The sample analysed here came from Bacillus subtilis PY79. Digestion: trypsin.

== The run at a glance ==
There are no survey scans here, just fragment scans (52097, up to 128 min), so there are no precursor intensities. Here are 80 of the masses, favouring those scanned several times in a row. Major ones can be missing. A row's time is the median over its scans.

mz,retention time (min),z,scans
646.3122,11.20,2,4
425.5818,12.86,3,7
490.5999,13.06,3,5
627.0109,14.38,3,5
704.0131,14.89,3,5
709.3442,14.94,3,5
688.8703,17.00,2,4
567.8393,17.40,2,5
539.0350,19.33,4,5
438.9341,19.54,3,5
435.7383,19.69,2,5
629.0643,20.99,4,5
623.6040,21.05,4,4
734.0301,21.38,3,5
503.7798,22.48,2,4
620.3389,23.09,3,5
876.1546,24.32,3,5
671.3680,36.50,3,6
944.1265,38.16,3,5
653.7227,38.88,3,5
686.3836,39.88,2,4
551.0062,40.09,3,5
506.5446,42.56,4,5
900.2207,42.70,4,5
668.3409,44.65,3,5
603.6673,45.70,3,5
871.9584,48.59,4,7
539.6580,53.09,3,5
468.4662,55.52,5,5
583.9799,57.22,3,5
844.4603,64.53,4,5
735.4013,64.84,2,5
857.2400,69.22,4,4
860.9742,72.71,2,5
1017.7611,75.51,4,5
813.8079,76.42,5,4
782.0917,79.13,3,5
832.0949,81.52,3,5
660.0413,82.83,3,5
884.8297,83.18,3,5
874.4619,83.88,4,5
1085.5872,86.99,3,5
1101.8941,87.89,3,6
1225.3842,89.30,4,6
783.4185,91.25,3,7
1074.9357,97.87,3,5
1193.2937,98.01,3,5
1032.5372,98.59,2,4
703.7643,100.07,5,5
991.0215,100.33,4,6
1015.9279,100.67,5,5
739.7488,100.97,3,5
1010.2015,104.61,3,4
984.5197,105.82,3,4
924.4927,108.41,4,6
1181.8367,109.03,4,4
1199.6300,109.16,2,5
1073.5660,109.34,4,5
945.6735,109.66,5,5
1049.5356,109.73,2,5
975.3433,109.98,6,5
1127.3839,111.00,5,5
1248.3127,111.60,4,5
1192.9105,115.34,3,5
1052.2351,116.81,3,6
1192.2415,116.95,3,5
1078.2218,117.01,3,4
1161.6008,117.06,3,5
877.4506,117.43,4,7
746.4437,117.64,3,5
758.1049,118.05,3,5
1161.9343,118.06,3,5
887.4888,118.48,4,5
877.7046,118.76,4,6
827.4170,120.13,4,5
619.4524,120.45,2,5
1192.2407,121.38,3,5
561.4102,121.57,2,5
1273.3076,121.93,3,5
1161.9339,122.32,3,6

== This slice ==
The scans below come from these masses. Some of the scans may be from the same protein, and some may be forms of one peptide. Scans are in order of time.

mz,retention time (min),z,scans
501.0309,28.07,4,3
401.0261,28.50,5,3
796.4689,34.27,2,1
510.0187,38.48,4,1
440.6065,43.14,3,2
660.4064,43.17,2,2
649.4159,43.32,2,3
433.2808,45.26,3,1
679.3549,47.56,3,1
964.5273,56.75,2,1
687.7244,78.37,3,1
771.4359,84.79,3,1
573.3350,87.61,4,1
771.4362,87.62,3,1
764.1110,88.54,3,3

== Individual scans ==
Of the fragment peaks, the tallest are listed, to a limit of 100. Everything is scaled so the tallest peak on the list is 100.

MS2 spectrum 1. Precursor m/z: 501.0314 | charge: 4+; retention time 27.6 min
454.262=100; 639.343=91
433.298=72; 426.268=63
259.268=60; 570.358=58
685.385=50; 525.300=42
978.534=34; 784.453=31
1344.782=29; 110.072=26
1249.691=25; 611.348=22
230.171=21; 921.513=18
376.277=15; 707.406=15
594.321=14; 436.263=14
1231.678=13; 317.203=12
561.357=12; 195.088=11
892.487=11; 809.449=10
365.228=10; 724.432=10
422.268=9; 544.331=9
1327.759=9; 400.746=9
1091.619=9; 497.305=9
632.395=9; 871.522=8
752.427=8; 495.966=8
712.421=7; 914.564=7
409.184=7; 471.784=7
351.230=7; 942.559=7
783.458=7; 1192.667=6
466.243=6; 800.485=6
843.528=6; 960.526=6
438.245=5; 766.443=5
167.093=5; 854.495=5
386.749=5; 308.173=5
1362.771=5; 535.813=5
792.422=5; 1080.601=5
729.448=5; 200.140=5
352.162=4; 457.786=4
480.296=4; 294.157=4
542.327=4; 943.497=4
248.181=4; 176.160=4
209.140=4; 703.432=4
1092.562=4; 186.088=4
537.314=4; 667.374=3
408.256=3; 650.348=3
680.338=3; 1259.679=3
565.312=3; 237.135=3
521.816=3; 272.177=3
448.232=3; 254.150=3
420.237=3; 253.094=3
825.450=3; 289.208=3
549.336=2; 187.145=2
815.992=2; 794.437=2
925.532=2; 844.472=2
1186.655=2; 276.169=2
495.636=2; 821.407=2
Best candidate: (tmt)-SHANIGTIGHVDHGK(tmt) (99%)
Peaks accounted for: 454.262 b2; 639.343 b4; 433.298 y2; 426.268 a2; 570.358 y3; 685.385 y4; 525.300 b3; 978.534 y7; 784.453 y5; 110.072 imm H; 1249.691 y10; 611.348 a4; 230.171 tag ion; 921.513 y6; 376.277 y1; 1231.678 y10-18; 317.203 b1; 195.088 int GH; 892.487 b7-18; 809.449 b6; 724.432 a5; 1091.619 y8; 497.305 a3; 752.427 b5; 409.184 int GHVD; 1192.667 y9; 960.526 y7-18; 766.443 y5-18; 167.093 int GH-28; 308.173 int IGH; 1362.771 y11; 792.422 b6-17; 1080.601 b9; 352.162 int HVD; 294.157 int GHV; 209.140 int HV-28; 186.088 int AN; 667.374 y4-18; 237.135 int HV; 254.150 b3-18^2+; 253.094 int DH; 289.208 a1
Further peaks fit a co-eluting peptide: (tmt)-RLTEAAAQGK(tmt)/3 at m/z 501.64, with 561.357 y3; 632.395 y4; 703.432 y5; 729.448 b4; 800.485 b5; 871.522 b6; 942.559 b7

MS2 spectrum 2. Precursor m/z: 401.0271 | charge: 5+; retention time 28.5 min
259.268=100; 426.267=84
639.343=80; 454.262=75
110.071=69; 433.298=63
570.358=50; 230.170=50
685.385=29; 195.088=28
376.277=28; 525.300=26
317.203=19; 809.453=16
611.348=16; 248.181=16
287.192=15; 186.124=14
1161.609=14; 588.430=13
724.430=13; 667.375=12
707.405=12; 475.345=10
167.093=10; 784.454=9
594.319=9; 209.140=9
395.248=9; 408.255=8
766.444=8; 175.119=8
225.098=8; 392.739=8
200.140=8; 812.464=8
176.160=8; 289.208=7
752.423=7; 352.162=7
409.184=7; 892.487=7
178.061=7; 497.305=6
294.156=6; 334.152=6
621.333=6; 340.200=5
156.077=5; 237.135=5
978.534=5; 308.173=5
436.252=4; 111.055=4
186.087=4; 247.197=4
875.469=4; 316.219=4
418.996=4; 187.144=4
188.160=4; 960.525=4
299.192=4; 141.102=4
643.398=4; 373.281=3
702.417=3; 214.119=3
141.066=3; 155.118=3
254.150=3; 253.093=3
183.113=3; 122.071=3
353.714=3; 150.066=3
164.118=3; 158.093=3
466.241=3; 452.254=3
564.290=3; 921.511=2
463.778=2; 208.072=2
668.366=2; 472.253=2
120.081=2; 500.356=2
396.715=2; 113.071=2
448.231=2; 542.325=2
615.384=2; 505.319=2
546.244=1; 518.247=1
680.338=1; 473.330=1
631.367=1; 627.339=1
The same neutral mass as scan 1, in a different charge state. Recurring here: that scan's b6, y1, y2, y3, y4, y5, y6 and y7.
Best candidate: (tmt)-SHANIGTIGHVDHGK(tmt) (99%)
Peaks accounted for: 426.267 a2; 639.343 b4; 454.262 b2; 110.071 imm H; 433.298 y2; 570.358 y3; 230.170 tag ion; 685.385 y4; 195.088 int GH; 376.277 y1; 525.300 b3; 317.203 b1; 809.453 b6; 611.348 a4; 724.430 a5; 667.375 y4-18; 167.093 int GH-28; 784.454 y5; 209.140 int HV-28; 766.444 y5-18; 225.098 int DH-28; 289.208 a1; 752.423 b5; 352.162 int HVD; 409.184 int GHVD; 892.487 b7-18; 497.305 a3; 294.156 int GHV; 621.333 b4-18; 237.135 int HV; 978.534 y7; 308.173 int IGH; 436.252 b2-18; 186.087 int AN; 960.525 y7-18; 254.150 b3-18^2+; 253.093 int DH; 158.093 int AN-28; 452.254 y6-18^2+; 921.511 y6; 396.715 b6-17^2+

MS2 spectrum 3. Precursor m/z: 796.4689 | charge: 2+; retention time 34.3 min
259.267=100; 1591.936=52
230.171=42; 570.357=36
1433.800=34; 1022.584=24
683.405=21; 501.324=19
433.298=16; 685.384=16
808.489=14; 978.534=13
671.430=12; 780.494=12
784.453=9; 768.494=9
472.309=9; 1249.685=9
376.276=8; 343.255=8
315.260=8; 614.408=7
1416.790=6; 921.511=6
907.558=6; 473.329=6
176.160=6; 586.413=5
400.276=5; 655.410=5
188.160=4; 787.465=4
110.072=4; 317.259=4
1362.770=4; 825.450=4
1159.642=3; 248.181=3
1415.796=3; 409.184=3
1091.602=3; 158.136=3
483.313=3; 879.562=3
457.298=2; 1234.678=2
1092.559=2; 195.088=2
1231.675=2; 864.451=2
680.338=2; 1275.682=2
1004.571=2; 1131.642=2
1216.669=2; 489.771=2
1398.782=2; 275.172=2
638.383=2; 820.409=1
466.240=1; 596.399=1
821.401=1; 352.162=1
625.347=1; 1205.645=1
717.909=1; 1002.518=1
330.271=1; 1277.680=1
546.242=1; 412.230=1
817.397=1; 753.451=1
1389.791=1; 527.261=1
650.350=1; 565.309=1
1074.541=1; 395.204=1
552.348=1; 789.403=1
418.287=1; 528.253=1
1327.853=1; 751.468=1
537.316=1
Relative to scan 1, the neutral mass is about 409.17 Da lighter. Shared peaks include that scan's y1, y2, y3, y4, y5, y6, y7 and y10. Moved by the same mass: that scan's b5 to 343.255 (b1 here), b6 to 400.276 (b2 here), b9 to 671.430 (b5 here).
Best candidate: (tmt)-IGTIGHVDHGK(tmt) (99%)
Peaks accounted for: 1591.936 prec; 230.171 tag ion; 570.357 y3; 1022.584 b8; 501.324 b3; 433.298 y2; 685.384 y4; 808.489 b6; 978.534 y7; 671.430 b5; 780.494 a6; 784.453 y5; 1249.685 y10; 376.276 y1; 343.255 b1; 315.260 a1; 614.408 b4; 921.511 y6; 907.558 b7; 473.329 a3; 586.413 a4; 400.276 b2; 787.465 prec-18^2+; 110.072 imm H; 1159.642 b9; 409.184 int GHVD; 483.313 b3-18; 879.562 a7; 1231.675 y10-18; 1004.571 b8-18; 1131.642 a9; 1216.669 b10; 489.771 y7^2+; 596.399 b4-18; 352.162 int HVD; 625.347 y10^2+; 552.348 y3-18

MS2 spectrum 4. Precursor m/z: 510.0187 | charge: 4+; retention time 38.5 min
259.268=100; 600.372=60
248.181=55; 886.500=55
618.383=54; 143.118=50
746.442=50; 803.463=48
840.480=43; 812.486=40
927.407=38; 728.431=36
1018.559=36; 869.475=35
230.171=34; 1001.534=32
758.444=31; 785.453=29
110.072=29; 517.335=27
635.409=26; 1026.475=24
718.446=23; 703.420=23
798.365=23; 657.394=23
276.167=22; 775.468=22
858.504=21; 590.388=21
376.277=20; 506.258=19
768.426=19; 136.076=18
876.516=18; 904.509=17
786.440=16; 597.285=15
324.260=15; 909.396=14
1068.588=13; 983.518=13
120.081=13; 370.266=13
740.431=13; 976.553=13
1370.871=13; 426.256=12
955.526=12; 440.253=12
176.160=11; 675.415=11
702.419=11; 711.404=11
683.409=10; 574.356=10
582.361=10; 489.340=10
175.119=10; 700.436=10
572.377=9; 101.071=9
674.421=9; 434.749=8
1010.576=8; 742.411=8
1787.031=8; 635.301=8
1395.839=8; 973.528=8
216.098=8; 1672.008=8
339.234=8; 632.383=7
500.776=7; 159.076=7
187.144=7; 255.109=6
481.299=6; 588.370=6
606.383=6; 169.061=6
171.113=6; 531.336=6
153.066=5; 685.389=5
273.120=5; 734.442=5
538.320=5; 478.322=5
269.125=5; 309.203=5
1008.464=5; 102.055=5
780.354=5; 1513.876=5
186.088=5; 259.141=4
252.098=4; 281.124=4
Best candidate: (tmt)-GITISTAHVEYETETR with an M+1 precursor (90%)
Peaks accounted for: 927.407 y7; 230.171 tag ion; 110.072 imm H; 1026.475 y8; 798.365 y6; 276.167 y2; 506.258 y4; 136.076 imm Y; 909.396 y7-18; 175.119 y1; 1010.576 b8; 635.301 y5; 1008.464 y8-18; 102.055 imm E; 780.354 y6-18; 259.141 y2-17

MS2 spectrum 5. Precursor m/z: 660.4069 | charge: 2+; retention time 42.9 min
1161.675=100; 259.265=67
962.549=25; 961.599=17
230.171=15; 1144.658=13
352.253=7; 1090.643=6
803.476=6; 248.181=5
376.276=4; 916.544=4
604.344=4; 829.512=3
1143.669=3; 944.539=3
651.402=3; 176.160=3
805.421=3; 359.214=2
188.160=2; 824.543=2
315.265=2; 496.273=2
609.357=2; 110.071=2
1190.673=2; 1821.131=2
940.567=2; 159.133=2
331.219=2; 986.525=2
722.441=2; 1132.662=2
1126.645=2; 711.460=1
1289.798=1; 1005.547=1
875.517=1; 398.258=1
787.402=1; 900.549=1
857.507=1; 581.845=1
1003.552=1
Best candidate: none found

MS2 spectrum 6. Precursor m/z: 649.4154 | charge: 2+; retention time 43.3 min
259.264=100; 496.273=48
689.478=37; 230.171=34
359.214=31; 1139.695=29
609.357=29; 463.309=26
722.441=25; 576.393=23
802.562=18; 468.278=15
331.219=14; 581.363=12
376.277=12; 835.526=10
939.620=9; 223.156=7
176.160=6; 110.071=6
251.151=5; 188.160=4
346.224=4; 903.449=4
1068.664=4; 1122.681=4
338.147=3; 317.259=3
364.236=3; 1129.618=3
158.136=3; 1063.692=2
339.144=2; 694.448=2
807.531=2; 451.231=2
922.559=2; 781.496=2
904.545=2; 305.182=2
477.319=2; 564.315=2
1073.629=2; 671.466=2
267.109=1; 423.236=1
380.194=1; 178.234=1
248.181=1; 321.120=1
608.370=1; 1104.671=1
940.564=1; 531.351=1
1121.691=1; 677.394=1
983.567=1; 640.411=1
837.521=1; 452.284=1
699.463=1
Best candidate: (tmt)-EHILLSK(tmt) (99%)
Peaks accounted for: 496.273 b2; 689.478 y4; 230.171 tag ion; 359.214 b1; 609.357 b3; 463.309 y2; 722.441 b4; 576.393 y3; 802.562 y5; 468.278 a2; 331.219 a1; 581.363 a3; 376.277 y1; 835.526 b5; 939.620 y6; 223.156 int HI-28; 110.071 imm H; 251.151 int HI; 364.236 int HIL; 694.448 a4; 807.531 a5; 922.559 b6; 904.545 b6-18; 477.319 int HILL; 671.466 y4-18; 640.411 prec-18^2+

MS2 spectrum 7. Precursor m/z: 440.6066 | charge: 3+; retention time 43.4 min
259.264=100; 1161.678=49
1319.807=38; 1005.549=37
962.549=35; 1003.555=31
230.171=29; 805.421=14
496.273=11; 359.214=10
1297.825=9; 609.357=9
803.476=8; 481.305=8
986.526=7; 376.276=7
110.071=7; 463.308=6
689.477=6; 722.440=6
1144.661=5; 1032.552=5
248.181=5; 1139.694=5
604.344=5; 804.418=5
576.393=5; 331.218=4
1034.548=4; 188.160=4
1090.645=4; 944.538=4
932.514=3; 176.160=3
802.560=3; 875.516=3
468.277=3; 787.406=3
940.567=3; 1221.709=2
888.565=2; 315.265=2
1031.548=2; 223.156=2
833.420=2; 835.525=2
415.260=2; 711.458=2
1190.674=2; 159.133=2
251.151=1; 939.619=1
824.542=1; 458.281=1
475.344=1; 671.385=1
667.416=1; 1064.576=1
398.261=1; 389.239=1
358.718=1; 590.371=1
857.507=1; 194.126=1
Best candidate: no peptide assigned

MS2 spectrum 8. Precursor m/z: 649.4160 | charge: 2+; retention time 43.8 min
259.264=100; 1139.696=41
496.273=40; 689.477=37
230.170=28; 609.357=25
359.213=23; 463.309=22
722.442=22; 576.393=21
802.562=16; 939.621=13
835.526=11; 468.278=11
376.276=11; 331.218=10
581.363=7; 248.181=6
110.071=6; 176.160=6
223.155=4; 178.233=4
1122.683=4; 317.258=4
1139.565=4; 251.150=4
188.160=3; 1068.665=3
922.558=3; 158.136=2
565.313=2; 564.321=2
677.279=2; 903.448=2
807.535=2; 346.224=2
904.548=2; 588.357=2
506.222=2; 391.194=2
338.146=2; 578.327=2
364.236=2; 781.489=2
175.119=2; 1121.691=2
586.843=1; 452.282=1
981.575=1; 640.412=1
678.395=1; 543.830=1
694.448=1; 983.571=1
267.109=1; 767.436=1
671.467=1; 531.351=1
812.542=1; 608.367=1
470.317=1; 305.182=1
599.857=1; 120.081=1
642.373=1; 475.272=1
Same precursor as scan 6. Recurring here: scan 6's b5, b6, y1, y2, y3, y4, y5 and y6.
Best candidate: (tmt)-EHILLSK(tmt) (99%)
Peaks accounted for: 496.273 b2; 689.477 y4; 230.170 tag ion; 609.357 b3; 359.213 b1; 463.309 y2; 722.442 b4; 576.393 y3; 802.562 y5; 939.621 y6; 835.526 b5; 468.278 a2; 376.276 y1; 331.218 a1; 581.363 a3; 110.071 imm H; 223.155 int HI-28; 251.150 int HI; 922.558 b6; 807.535 a5; 904.548 b6-18; 364.236 int HIL; 640.412 prec-18^2+; 694.448 a4; 671.467 y4-18; 470.317 y6^2+

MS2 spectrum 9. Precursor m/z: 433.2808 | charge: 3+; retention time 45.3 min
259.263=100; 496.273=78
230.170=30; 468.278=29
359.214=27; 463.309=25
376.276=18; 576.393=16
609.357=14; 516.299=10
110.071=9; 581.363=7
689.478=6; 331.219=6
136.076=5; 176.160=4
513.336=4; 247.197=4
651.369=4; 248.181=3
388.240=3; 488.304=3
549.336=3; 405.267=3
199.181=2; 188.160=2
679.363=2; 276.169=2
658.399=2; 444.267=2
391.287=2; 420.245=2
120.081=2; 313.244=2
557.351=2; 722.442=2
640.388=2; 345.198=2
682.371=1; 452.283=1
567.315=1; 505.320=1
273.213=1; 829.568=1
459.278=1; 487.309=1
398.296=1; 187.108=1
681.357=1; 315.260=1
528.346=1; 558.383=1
Same neutral mass as scan 8, at another charge. Shared peaks include scan 8's b1, b2, b3, b4, y1, y2, y3 and y4.
Best candidate: (tmt)-EHILLSK(tmt) (99%)
Peaks accounted for: 496.273 b2; 230.170 tag ion; 468.278 a2; 359.214 b1; 463.309 y2; 376.276 y1; 576.393 y3; 609.357 b3; 110.071 imm H; 581.363 a3; 689.478 y4; 331.219 a1; 722.442 b4; 558.383 y3-18

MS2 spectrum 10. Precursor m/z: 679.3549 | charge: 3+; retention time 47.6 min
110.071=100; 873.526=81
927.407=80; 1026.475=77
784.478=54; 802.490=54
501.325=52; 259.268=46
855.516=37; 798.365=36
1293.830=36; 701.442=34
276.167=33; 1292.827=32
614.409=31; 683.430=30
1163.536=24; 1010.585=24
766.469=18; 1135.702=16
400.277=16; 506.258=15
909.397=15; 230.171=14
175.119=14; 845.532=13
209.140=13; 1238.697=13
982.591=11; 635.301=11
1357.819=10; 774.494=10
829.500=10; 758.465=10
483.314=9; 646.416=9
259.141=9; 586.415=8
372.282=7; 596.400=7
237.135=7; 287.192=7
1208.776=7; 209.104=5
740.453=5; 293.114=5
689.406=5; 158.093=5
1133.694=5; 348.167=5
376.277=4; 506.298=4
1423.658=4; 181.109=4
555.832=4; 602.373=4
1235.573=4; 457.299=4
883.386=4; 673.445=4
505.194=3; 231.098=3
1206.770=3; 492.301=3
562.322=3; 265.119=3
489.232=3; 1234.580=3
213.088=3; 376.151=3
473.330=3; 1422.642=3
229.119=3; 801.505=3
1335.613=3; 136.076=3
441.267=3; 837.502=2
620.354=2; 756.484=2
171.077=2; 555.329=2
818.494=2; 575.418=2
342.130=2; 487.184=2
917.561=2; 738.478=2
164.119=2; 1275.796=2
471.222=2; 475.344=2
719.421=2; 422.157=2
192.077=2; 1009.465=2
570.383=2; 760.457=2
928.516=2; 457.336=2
Best candidate: (tmt)-GITISTAHVEYETETR (99%)
Peaks accounted for: 110.071 imm H; 873.526 b7; 927.407 y7; 1026.475 y8; 784.478 b6-18; 802.490 b6; 501.325 b3; 855.516 b7-18; 798.365 y6; 701.442 b5; 276.167 y2; 614.409 b4; 683.430 b5-18; 1163.536 y9; 1010.585 b8; 400.277 b2; 506.258 y4; 909.397 y7-18; 230.171 tag ion; 175.119 y1; 845.532 a7; 209.140 int HV-28; 1238.697 b10; 982.591 a8; 635.301 y5; 774.494 a6; 483.314 b3-18; 259.141 y2-17; 586.415 a4; 372.282 a2; 596.400 b4-18; 237.135 int HV; 287.192 b1; 209.104 int AH; 293.114 int EY; 158.093 y1-17; 1423.658 y12 isotope; 181.109 int AH-28; 673.445 a5; 231.098 int ET; 265.119 int EY-28; 489.232 y4-17; 1234.580 y10; 213.088 int ET-18; 473.330 a3; 1422.642 y12; 229.119 int VE; 1335.613 y11; 136.076 imm Y; 555.329 b9^2+; 422.157 int EYE

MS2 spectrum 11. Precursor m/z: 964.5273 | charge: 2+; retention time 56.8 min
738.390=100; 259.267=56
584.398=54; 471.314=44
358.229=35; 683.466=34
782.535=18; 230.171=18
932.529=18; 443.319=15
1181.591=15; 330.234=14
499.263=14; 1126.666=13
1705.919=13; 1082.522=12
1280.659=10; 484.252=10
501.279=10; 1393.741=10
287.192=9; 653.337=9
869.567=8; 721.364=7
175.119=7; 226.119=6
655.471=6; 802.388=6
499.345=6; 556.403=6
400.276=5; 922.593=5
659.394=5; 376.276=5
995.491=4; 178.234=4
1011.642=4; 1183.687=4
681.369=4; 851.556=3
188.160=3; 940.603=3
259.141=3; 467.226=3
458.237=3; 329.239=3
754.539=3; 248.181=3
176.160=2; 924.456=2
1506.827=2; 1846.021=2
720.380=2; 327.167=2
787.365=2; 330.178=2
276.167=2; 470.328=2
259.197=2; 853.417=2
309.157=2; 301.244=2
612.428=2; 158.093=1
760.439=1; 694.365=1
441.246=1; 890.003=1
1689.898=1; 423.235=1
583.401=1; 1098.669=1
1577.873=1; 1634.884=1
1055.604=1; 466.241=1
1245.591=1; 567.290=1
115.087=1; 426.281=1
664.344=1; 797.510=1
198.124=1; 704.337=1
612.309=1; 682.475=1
Best candidate: (tmt)-GAILVVSAADGPM(ox)PQTR (98%)
Peaks accounted for: 738.390 y7-64; 584.398 b4; 471.314 b3; 358.229 b2; 683.466 b5; 782.535 b6; 230.171 tag ion; 932.529 prec-64^2+; 443.319 a3; 1181.591 y12-64; 330.234 a2; 1126.666 b10; 1082.522 y11-64; 1280.659 y13-64; 484.252 y4-17; 501.279 y4; 1393.741 y14-64; 287.192 b1; 869.567 b7; 175.119 y1; 226.119 int PQ; 655.471 a5; 802.388 y7; 556.403 a4; 922.593 b8-18; 995.491 y10-64; 1011.642 b9; 1183.687 b11; 681.369 y6-64; 851.556 b7-18; 940.603 b8; 259.141 y2-17; 754.539 a6; 924.456 y9-64; 1506.827 b14-18; 327.167 int PQT; 276.167 y2; 259.197 a1; 853.417 y8-64; 309.157 int PQT-18; 158.093 y1-17; 1098.669 a10; 1577.873 y16-64; 1634.884 b15-18; 1245.591 y12; 198.124 int PQ-28

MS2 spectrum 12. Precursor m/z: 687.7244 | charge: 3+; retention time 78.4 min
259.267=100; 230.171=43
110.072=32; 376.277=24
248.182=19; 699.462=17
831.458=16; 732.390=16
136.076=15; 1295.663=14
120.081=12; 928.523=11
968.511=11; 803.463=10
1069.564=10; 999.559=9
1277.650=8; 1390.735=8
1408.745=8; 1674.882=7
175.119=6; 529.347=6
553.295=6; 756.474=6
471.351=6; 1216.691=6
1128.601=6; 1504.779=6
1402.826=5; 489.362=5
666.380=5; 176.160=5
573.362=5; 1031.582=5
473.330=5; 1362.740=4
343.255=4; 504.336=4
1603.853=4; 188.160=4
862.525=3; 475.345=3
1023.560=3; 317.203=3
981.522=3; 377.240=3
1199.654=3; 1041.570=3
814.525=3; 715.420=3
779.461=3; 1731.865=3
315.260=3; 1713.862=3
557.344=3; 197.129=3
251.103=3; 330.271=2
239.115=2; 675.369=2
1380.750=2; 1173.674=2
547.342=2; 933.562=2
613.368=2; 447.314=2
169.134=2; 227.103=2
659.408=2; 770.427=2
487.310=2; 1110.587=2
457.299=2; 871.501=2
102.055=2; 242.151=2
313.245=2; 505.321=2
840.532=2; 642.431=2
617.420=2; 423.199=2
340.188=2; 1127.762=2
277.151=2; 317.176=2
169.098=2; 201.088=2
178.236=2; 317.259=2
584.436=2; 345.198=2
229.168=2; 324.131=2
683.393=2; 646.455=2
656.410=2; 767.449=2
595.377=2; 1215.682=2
Best candidate: K(tmt)LLDYAEAGDNIGALLR (99%)
Peaks accounted for: 230.171 tag ion; 699.462 b4; 136.076 imm Y; 928.523 y9; 999.559 y10; 175.119 y1; 529.347 y5; 756.474 y7; 471.351 b2; 1128.601 y11; 862.525 b5; 330.271 a1; 933.562 b6; 1110.587 y11-18; 871.501 y8; 102.055 imm E; 642.431 y6; 584.436 b3

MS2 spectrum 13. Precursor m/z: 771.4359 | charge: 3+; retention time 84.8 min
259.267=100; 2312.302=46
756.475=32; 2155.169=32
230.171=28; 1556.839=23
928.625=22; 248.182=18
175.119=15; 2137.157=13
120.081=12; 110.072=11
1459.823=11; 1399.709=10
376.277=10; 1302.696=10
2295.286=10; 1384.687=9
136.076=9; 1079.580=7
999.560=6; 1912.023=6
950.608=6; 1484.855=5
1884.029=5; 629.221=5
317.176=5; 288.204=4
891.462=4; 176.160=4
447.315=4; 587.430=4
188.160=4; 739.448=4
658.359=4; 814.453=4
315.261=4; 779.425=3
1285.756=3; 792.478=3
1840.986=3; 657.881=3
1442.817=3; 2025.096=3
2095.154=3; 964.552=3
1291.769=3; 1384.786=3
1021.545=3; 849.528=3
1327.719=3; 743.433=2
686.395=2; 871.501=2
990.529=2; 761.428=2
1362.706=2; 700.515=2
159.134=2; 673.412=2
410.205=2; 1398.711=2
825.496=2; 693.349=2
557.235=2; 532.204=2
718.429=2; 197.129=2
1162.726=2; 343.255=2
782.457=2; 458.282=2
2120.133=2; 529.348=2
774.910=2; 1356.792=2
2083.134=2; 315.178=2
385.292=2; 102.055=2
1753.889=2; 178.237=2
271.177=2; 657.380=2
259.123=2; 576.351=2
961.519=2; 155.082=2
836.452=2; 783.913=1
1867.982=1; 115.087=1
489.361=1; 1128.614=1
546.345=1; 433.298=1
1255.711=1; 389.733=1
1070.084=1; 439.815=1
Relative to scan 12, this peptide measures about 251.13 Da heavier. The peaks in common include scan 12's y1, y5, y7, y8 and y10.
Best candidate: (tmt)-K(tmt)LLDYAEAGDNIGALLR + a sodium ion in place of a proton (+21.982 Da) (site open) (90%)
Peaks accounted for: 2312.302 prec; 756.475 y7; 230.171 tag ion; 1556.839 b10; 928.625 b4; 175.119 y1; 1384.687 y13; 136.076 imm Y; 999.560 y10; 1912.023 b14; 1884.029 a14; 288.204 y2; 587.430 b1; 739.448 y7-17; 1840.986 b13; 2025.096 b15; 1384.786 b8; 871.501 y8; 700.515 b2; 1162.726 b6; 529.348 y5; 1356.792 a8; 271.177 y2-17; 657.380 b7^2+; 546.345 b5^2+

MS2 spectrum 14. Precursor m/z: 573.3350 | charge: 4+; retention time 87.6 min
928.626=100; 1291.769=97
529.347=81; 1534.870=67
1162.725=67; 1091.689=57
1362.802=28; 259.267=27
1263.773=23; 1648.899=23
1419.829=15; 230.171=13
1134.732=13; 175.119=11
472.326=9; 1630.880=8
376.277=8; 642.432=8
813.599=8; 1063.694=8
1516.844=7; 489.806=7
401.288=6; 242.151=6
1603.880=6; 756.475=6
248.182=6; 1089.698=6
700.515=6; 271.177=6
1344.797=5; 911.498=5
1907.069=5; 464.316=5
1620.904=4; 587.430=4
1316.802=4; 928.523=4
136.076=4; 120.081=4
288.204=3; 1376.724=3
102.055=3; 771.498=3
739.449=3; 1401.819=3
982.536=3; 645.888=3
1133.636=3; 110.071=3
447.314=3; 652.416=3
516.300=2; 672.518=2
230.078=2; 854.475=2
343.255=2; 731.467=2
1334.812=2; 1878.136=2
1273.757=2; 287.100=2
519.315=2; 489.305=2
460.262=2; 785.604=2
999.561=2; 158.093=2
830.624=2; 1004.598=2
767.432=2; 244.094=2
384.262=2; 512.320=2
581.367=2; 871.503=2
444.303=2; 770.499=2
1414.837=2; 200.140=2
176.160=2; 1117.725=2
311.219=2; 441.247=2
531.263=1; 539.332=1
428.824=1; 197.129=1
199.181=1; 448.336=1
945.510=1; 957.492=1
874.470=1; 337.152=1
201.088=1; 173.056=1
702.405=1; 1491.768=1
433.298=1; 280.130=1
Compared with scan 12, the neutral mass is about 229.16 Da heavier. Shared peaks include scan 12's y1, y5, y6, y7, y8, y9 and y10. Moved by the same mass: scan 12's b2 to 700.515, b3 to 813.599, b4 to 928.626, b5 to 1091.689, b6 to 1162.725.
Best candidate: (tmt)-K(tmt)LLDYAEAGDNIGALLR (99%)
Peaks accounted for: 928.626 b4; 1291.769 b7; 529.347 y5; 1162.725 b6; 1091.689 b5; 1362.802 b8; 1263.773 a7; 1648.899 b11; 1419.829 b9; 230.171 tag ion; 1134.732 a6; 175.119 y1; 472.326 y4; 1630.880 b11-18; 642.432 y6; 813.599 b3; 1063.694 a5; 1516.844 b10-18; 401.288 y3; 242.151 int IGA; 756.475 y7; 700.515 b2; 271.177 y2-17; 1344.797 b8-18; 911.498 y9-17; 1620.904 a11; 587.430 b1; 928.523 y9; 136.076 imm Y; 288.204 y2; 102.055 imm E; 739.449 y7-17; 1401.819 b9-18; 982.536 y10-17; 672.518 a2; 230.078 int DN; 854.475 y8-17; 1334.812 a8; 1273.757 b7-18; 287.100 int GDN; 785.604 a3; 999.561 y10; 158.093 y1-17; 244.094 int AGD; 384.262 y3-17; 512.320 y5-17; 871.503 y8; 201.088 int AE; 173.056 int GD

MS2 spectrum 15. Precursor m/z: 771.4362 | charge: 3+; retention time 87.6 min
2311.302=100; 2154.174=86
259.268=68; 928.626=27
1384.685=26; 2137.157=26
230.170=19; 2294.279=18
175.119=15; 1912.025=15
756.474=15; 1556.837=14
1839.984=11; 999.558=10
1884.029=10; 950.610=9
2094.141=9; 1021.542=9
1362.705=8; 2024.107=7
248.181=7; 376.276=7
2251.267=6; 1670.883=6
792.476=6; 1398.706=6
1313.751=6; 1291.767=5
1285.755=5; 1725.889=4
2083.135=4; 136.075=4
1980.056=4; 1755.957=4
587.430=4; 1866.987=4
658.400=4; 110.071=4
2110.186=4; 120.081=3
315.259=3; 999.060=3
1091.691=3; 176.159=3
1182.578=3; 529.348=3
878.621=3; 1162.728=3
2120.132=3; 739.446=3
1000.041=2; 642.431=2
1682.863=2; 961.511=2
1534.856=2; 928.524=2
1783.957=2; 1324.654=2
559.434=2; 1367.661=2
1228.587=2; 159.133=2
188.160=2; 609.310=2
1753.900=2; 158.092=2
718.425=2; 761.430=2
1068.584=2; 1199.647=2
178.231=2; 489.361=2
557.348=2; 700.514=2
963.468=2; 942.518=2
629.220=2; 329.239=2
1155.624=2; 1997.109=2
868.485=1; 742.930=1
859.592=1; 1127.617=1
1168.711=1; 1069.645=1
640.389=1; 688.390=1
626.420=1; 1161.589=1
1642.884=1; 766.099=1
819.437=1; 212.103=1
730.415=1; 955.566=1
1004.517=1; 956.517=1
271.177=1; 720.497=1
Same precursor as scan 13, but 3 min later. Recurring here: that scan's b6, b10, b14, y1, y5, y7, y10 and y13.
Best candidate: (tmt)-K(tmt)LLDYAEAGDNIGALLR + a sodium ion in place of a proton (+21.982 Da) (site open) (90%)
Peaks accounted for: 928.626 b4; 1384.685 y13; 230.170 tag ion; 175.119 y1; 1912.025 b14; 756.474 y7; 1556.837 b10; 999.558 y10; 1884.029 a14; 1670.883 b11; 1313.751 b7; 1285.755 a7; 1725.889 y16; 136.075 imm Y; 587.430 b1; 1091.691 b5; 529.348 y5; 1162.728 b6; 739.446 y7-17; 642.431 y6; 928.524 y9; 1783.957 b12; 559.434 a1; 1367.661 y13-17; 158.092 y1-17; 700.514 b2; 1642.884 a11; 956.517 b14^2+; 271.177 y2-17

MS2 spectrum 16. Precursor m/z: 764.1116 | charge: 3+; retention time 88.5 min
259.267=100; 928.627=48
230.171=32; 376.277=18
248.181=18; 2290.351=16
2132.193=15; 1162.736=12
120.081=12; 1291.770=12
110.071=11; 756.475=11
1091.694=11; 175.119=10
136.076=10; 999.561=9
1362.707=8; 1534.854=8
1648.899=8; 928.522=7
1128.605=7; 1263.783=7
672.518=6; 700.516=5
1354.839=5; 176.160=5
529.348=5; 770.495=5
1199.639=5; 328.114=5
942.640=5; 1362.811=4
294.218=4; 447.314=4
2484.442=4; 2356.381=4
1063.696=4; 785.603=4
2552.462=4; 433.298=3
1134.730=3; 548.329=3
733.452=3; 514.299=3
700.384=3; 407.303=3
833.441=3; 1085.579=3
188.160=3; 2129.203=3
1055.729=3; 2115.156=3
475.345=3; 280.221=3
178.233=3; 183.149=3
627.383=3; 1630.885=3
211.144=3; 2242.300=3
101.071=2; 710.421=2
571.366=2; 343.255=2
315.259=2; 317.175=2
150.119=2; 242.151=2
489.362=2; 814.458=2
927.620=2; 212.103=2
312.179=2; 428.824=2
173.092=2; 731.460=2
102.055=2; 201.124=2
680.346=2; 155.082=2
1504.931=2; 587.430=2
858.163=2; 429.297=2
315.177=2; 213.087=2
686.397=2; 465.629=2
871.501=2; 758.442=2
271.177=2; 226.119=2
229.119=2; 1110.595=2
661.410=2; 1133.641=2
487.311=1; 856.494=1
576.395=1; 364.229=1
The same neutral mass as scan 14, at another charge. Shared peaks include that scan's b8, b11, y1, y5, y7, y8, y9 and y10.
Best candidate: (tmt)-K(tmt)LLDYAEAGDNIGALLR (99%)
Peaks accounted for: 928.627 b4; 230.171 tag ion; 1162.736 b6; 1291.770 b7; 756.475 y7; 1091.694 b5; 175.119 y1; 136.076 imm Y; 999.561 y10; 1362.707 y13; 1534.854 b10; 1648.899 b11; 928.522 y9; 1128.605 y11; 1263.783 a7; 672.518 a2; 700.516 b2; 529.348 y5; 1199.639 y12; 1362.811 b8; 294.218 b1^2+; 1063.696 a5; 785.603 a3; 1134.730 a6; 407.303 b3^2+; 1630.885 b11-18; 710.421 b9^2+; 242.151 int IGA; 102.055 imm E; 587.430 b1; 871.501 y8; 758.442 prec-17^3+; 271.177 y2-17; 1110.595 y11-18

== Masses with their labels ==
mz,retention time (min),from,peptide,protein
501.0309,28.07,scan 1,(tmt)-SHANIGTIGHVDHGK(tmt),tuf
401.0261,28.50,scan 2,(tmt)-SHANIGTIGHVDHGK(tmt),tuf
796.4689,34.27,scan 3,(tmt)-IGTIGHVDHGK(tmt),tuf
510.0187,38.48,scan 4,(tmt)-GITISTAHVEYETETR with an M+1 precursor,tuf
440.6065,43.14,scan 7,unlabelled,-
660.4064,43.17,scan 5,unlabelled,-
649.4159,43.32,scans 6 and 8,(tmt)-EHILLSK(tmt),tuf
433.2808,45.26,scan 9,(tmt)-EHILLSK(tmt),tuf
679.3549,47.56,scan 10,(tmt)-GITISTAHVEYETETR,tuf
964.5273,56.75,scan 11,(tmt)-GAILVVSAADGPM(ox)PQTR,tuf
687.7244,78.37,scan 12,K(tmt)LLDYAEAGDNIGALLR,tuf
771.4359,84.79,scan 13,"(tmt)-K(tmt)LLDYAEAGDNIGALLR, carrying a sodium ion in place of a proton (+21.982 Da) at an undetermined site",tuf
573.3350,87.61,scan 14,(tmt)-K(tmt)LLDYAEAGDNIGALLR,tuf
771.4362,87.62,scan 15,(tmt)-K(tmt)LLDYAEAGDNIGALLR with a sodium ion in place of a proton (+21.982 Da); the site is not settled,tuf
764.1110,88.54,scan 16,(tmt)-K(tmt)LLDYAEAGDNIGALLR,tuf

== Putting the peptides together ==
- Scans 1, 2, 3, 4, 6, 8, 9, 10, 11, 12, 13, 14, 15 and 16: 6 peptides of Elongation factor Tu (tuf, P33166). These scans cover residues 11-25, 61-76, 102-125 and 266-282 of its 396 residues.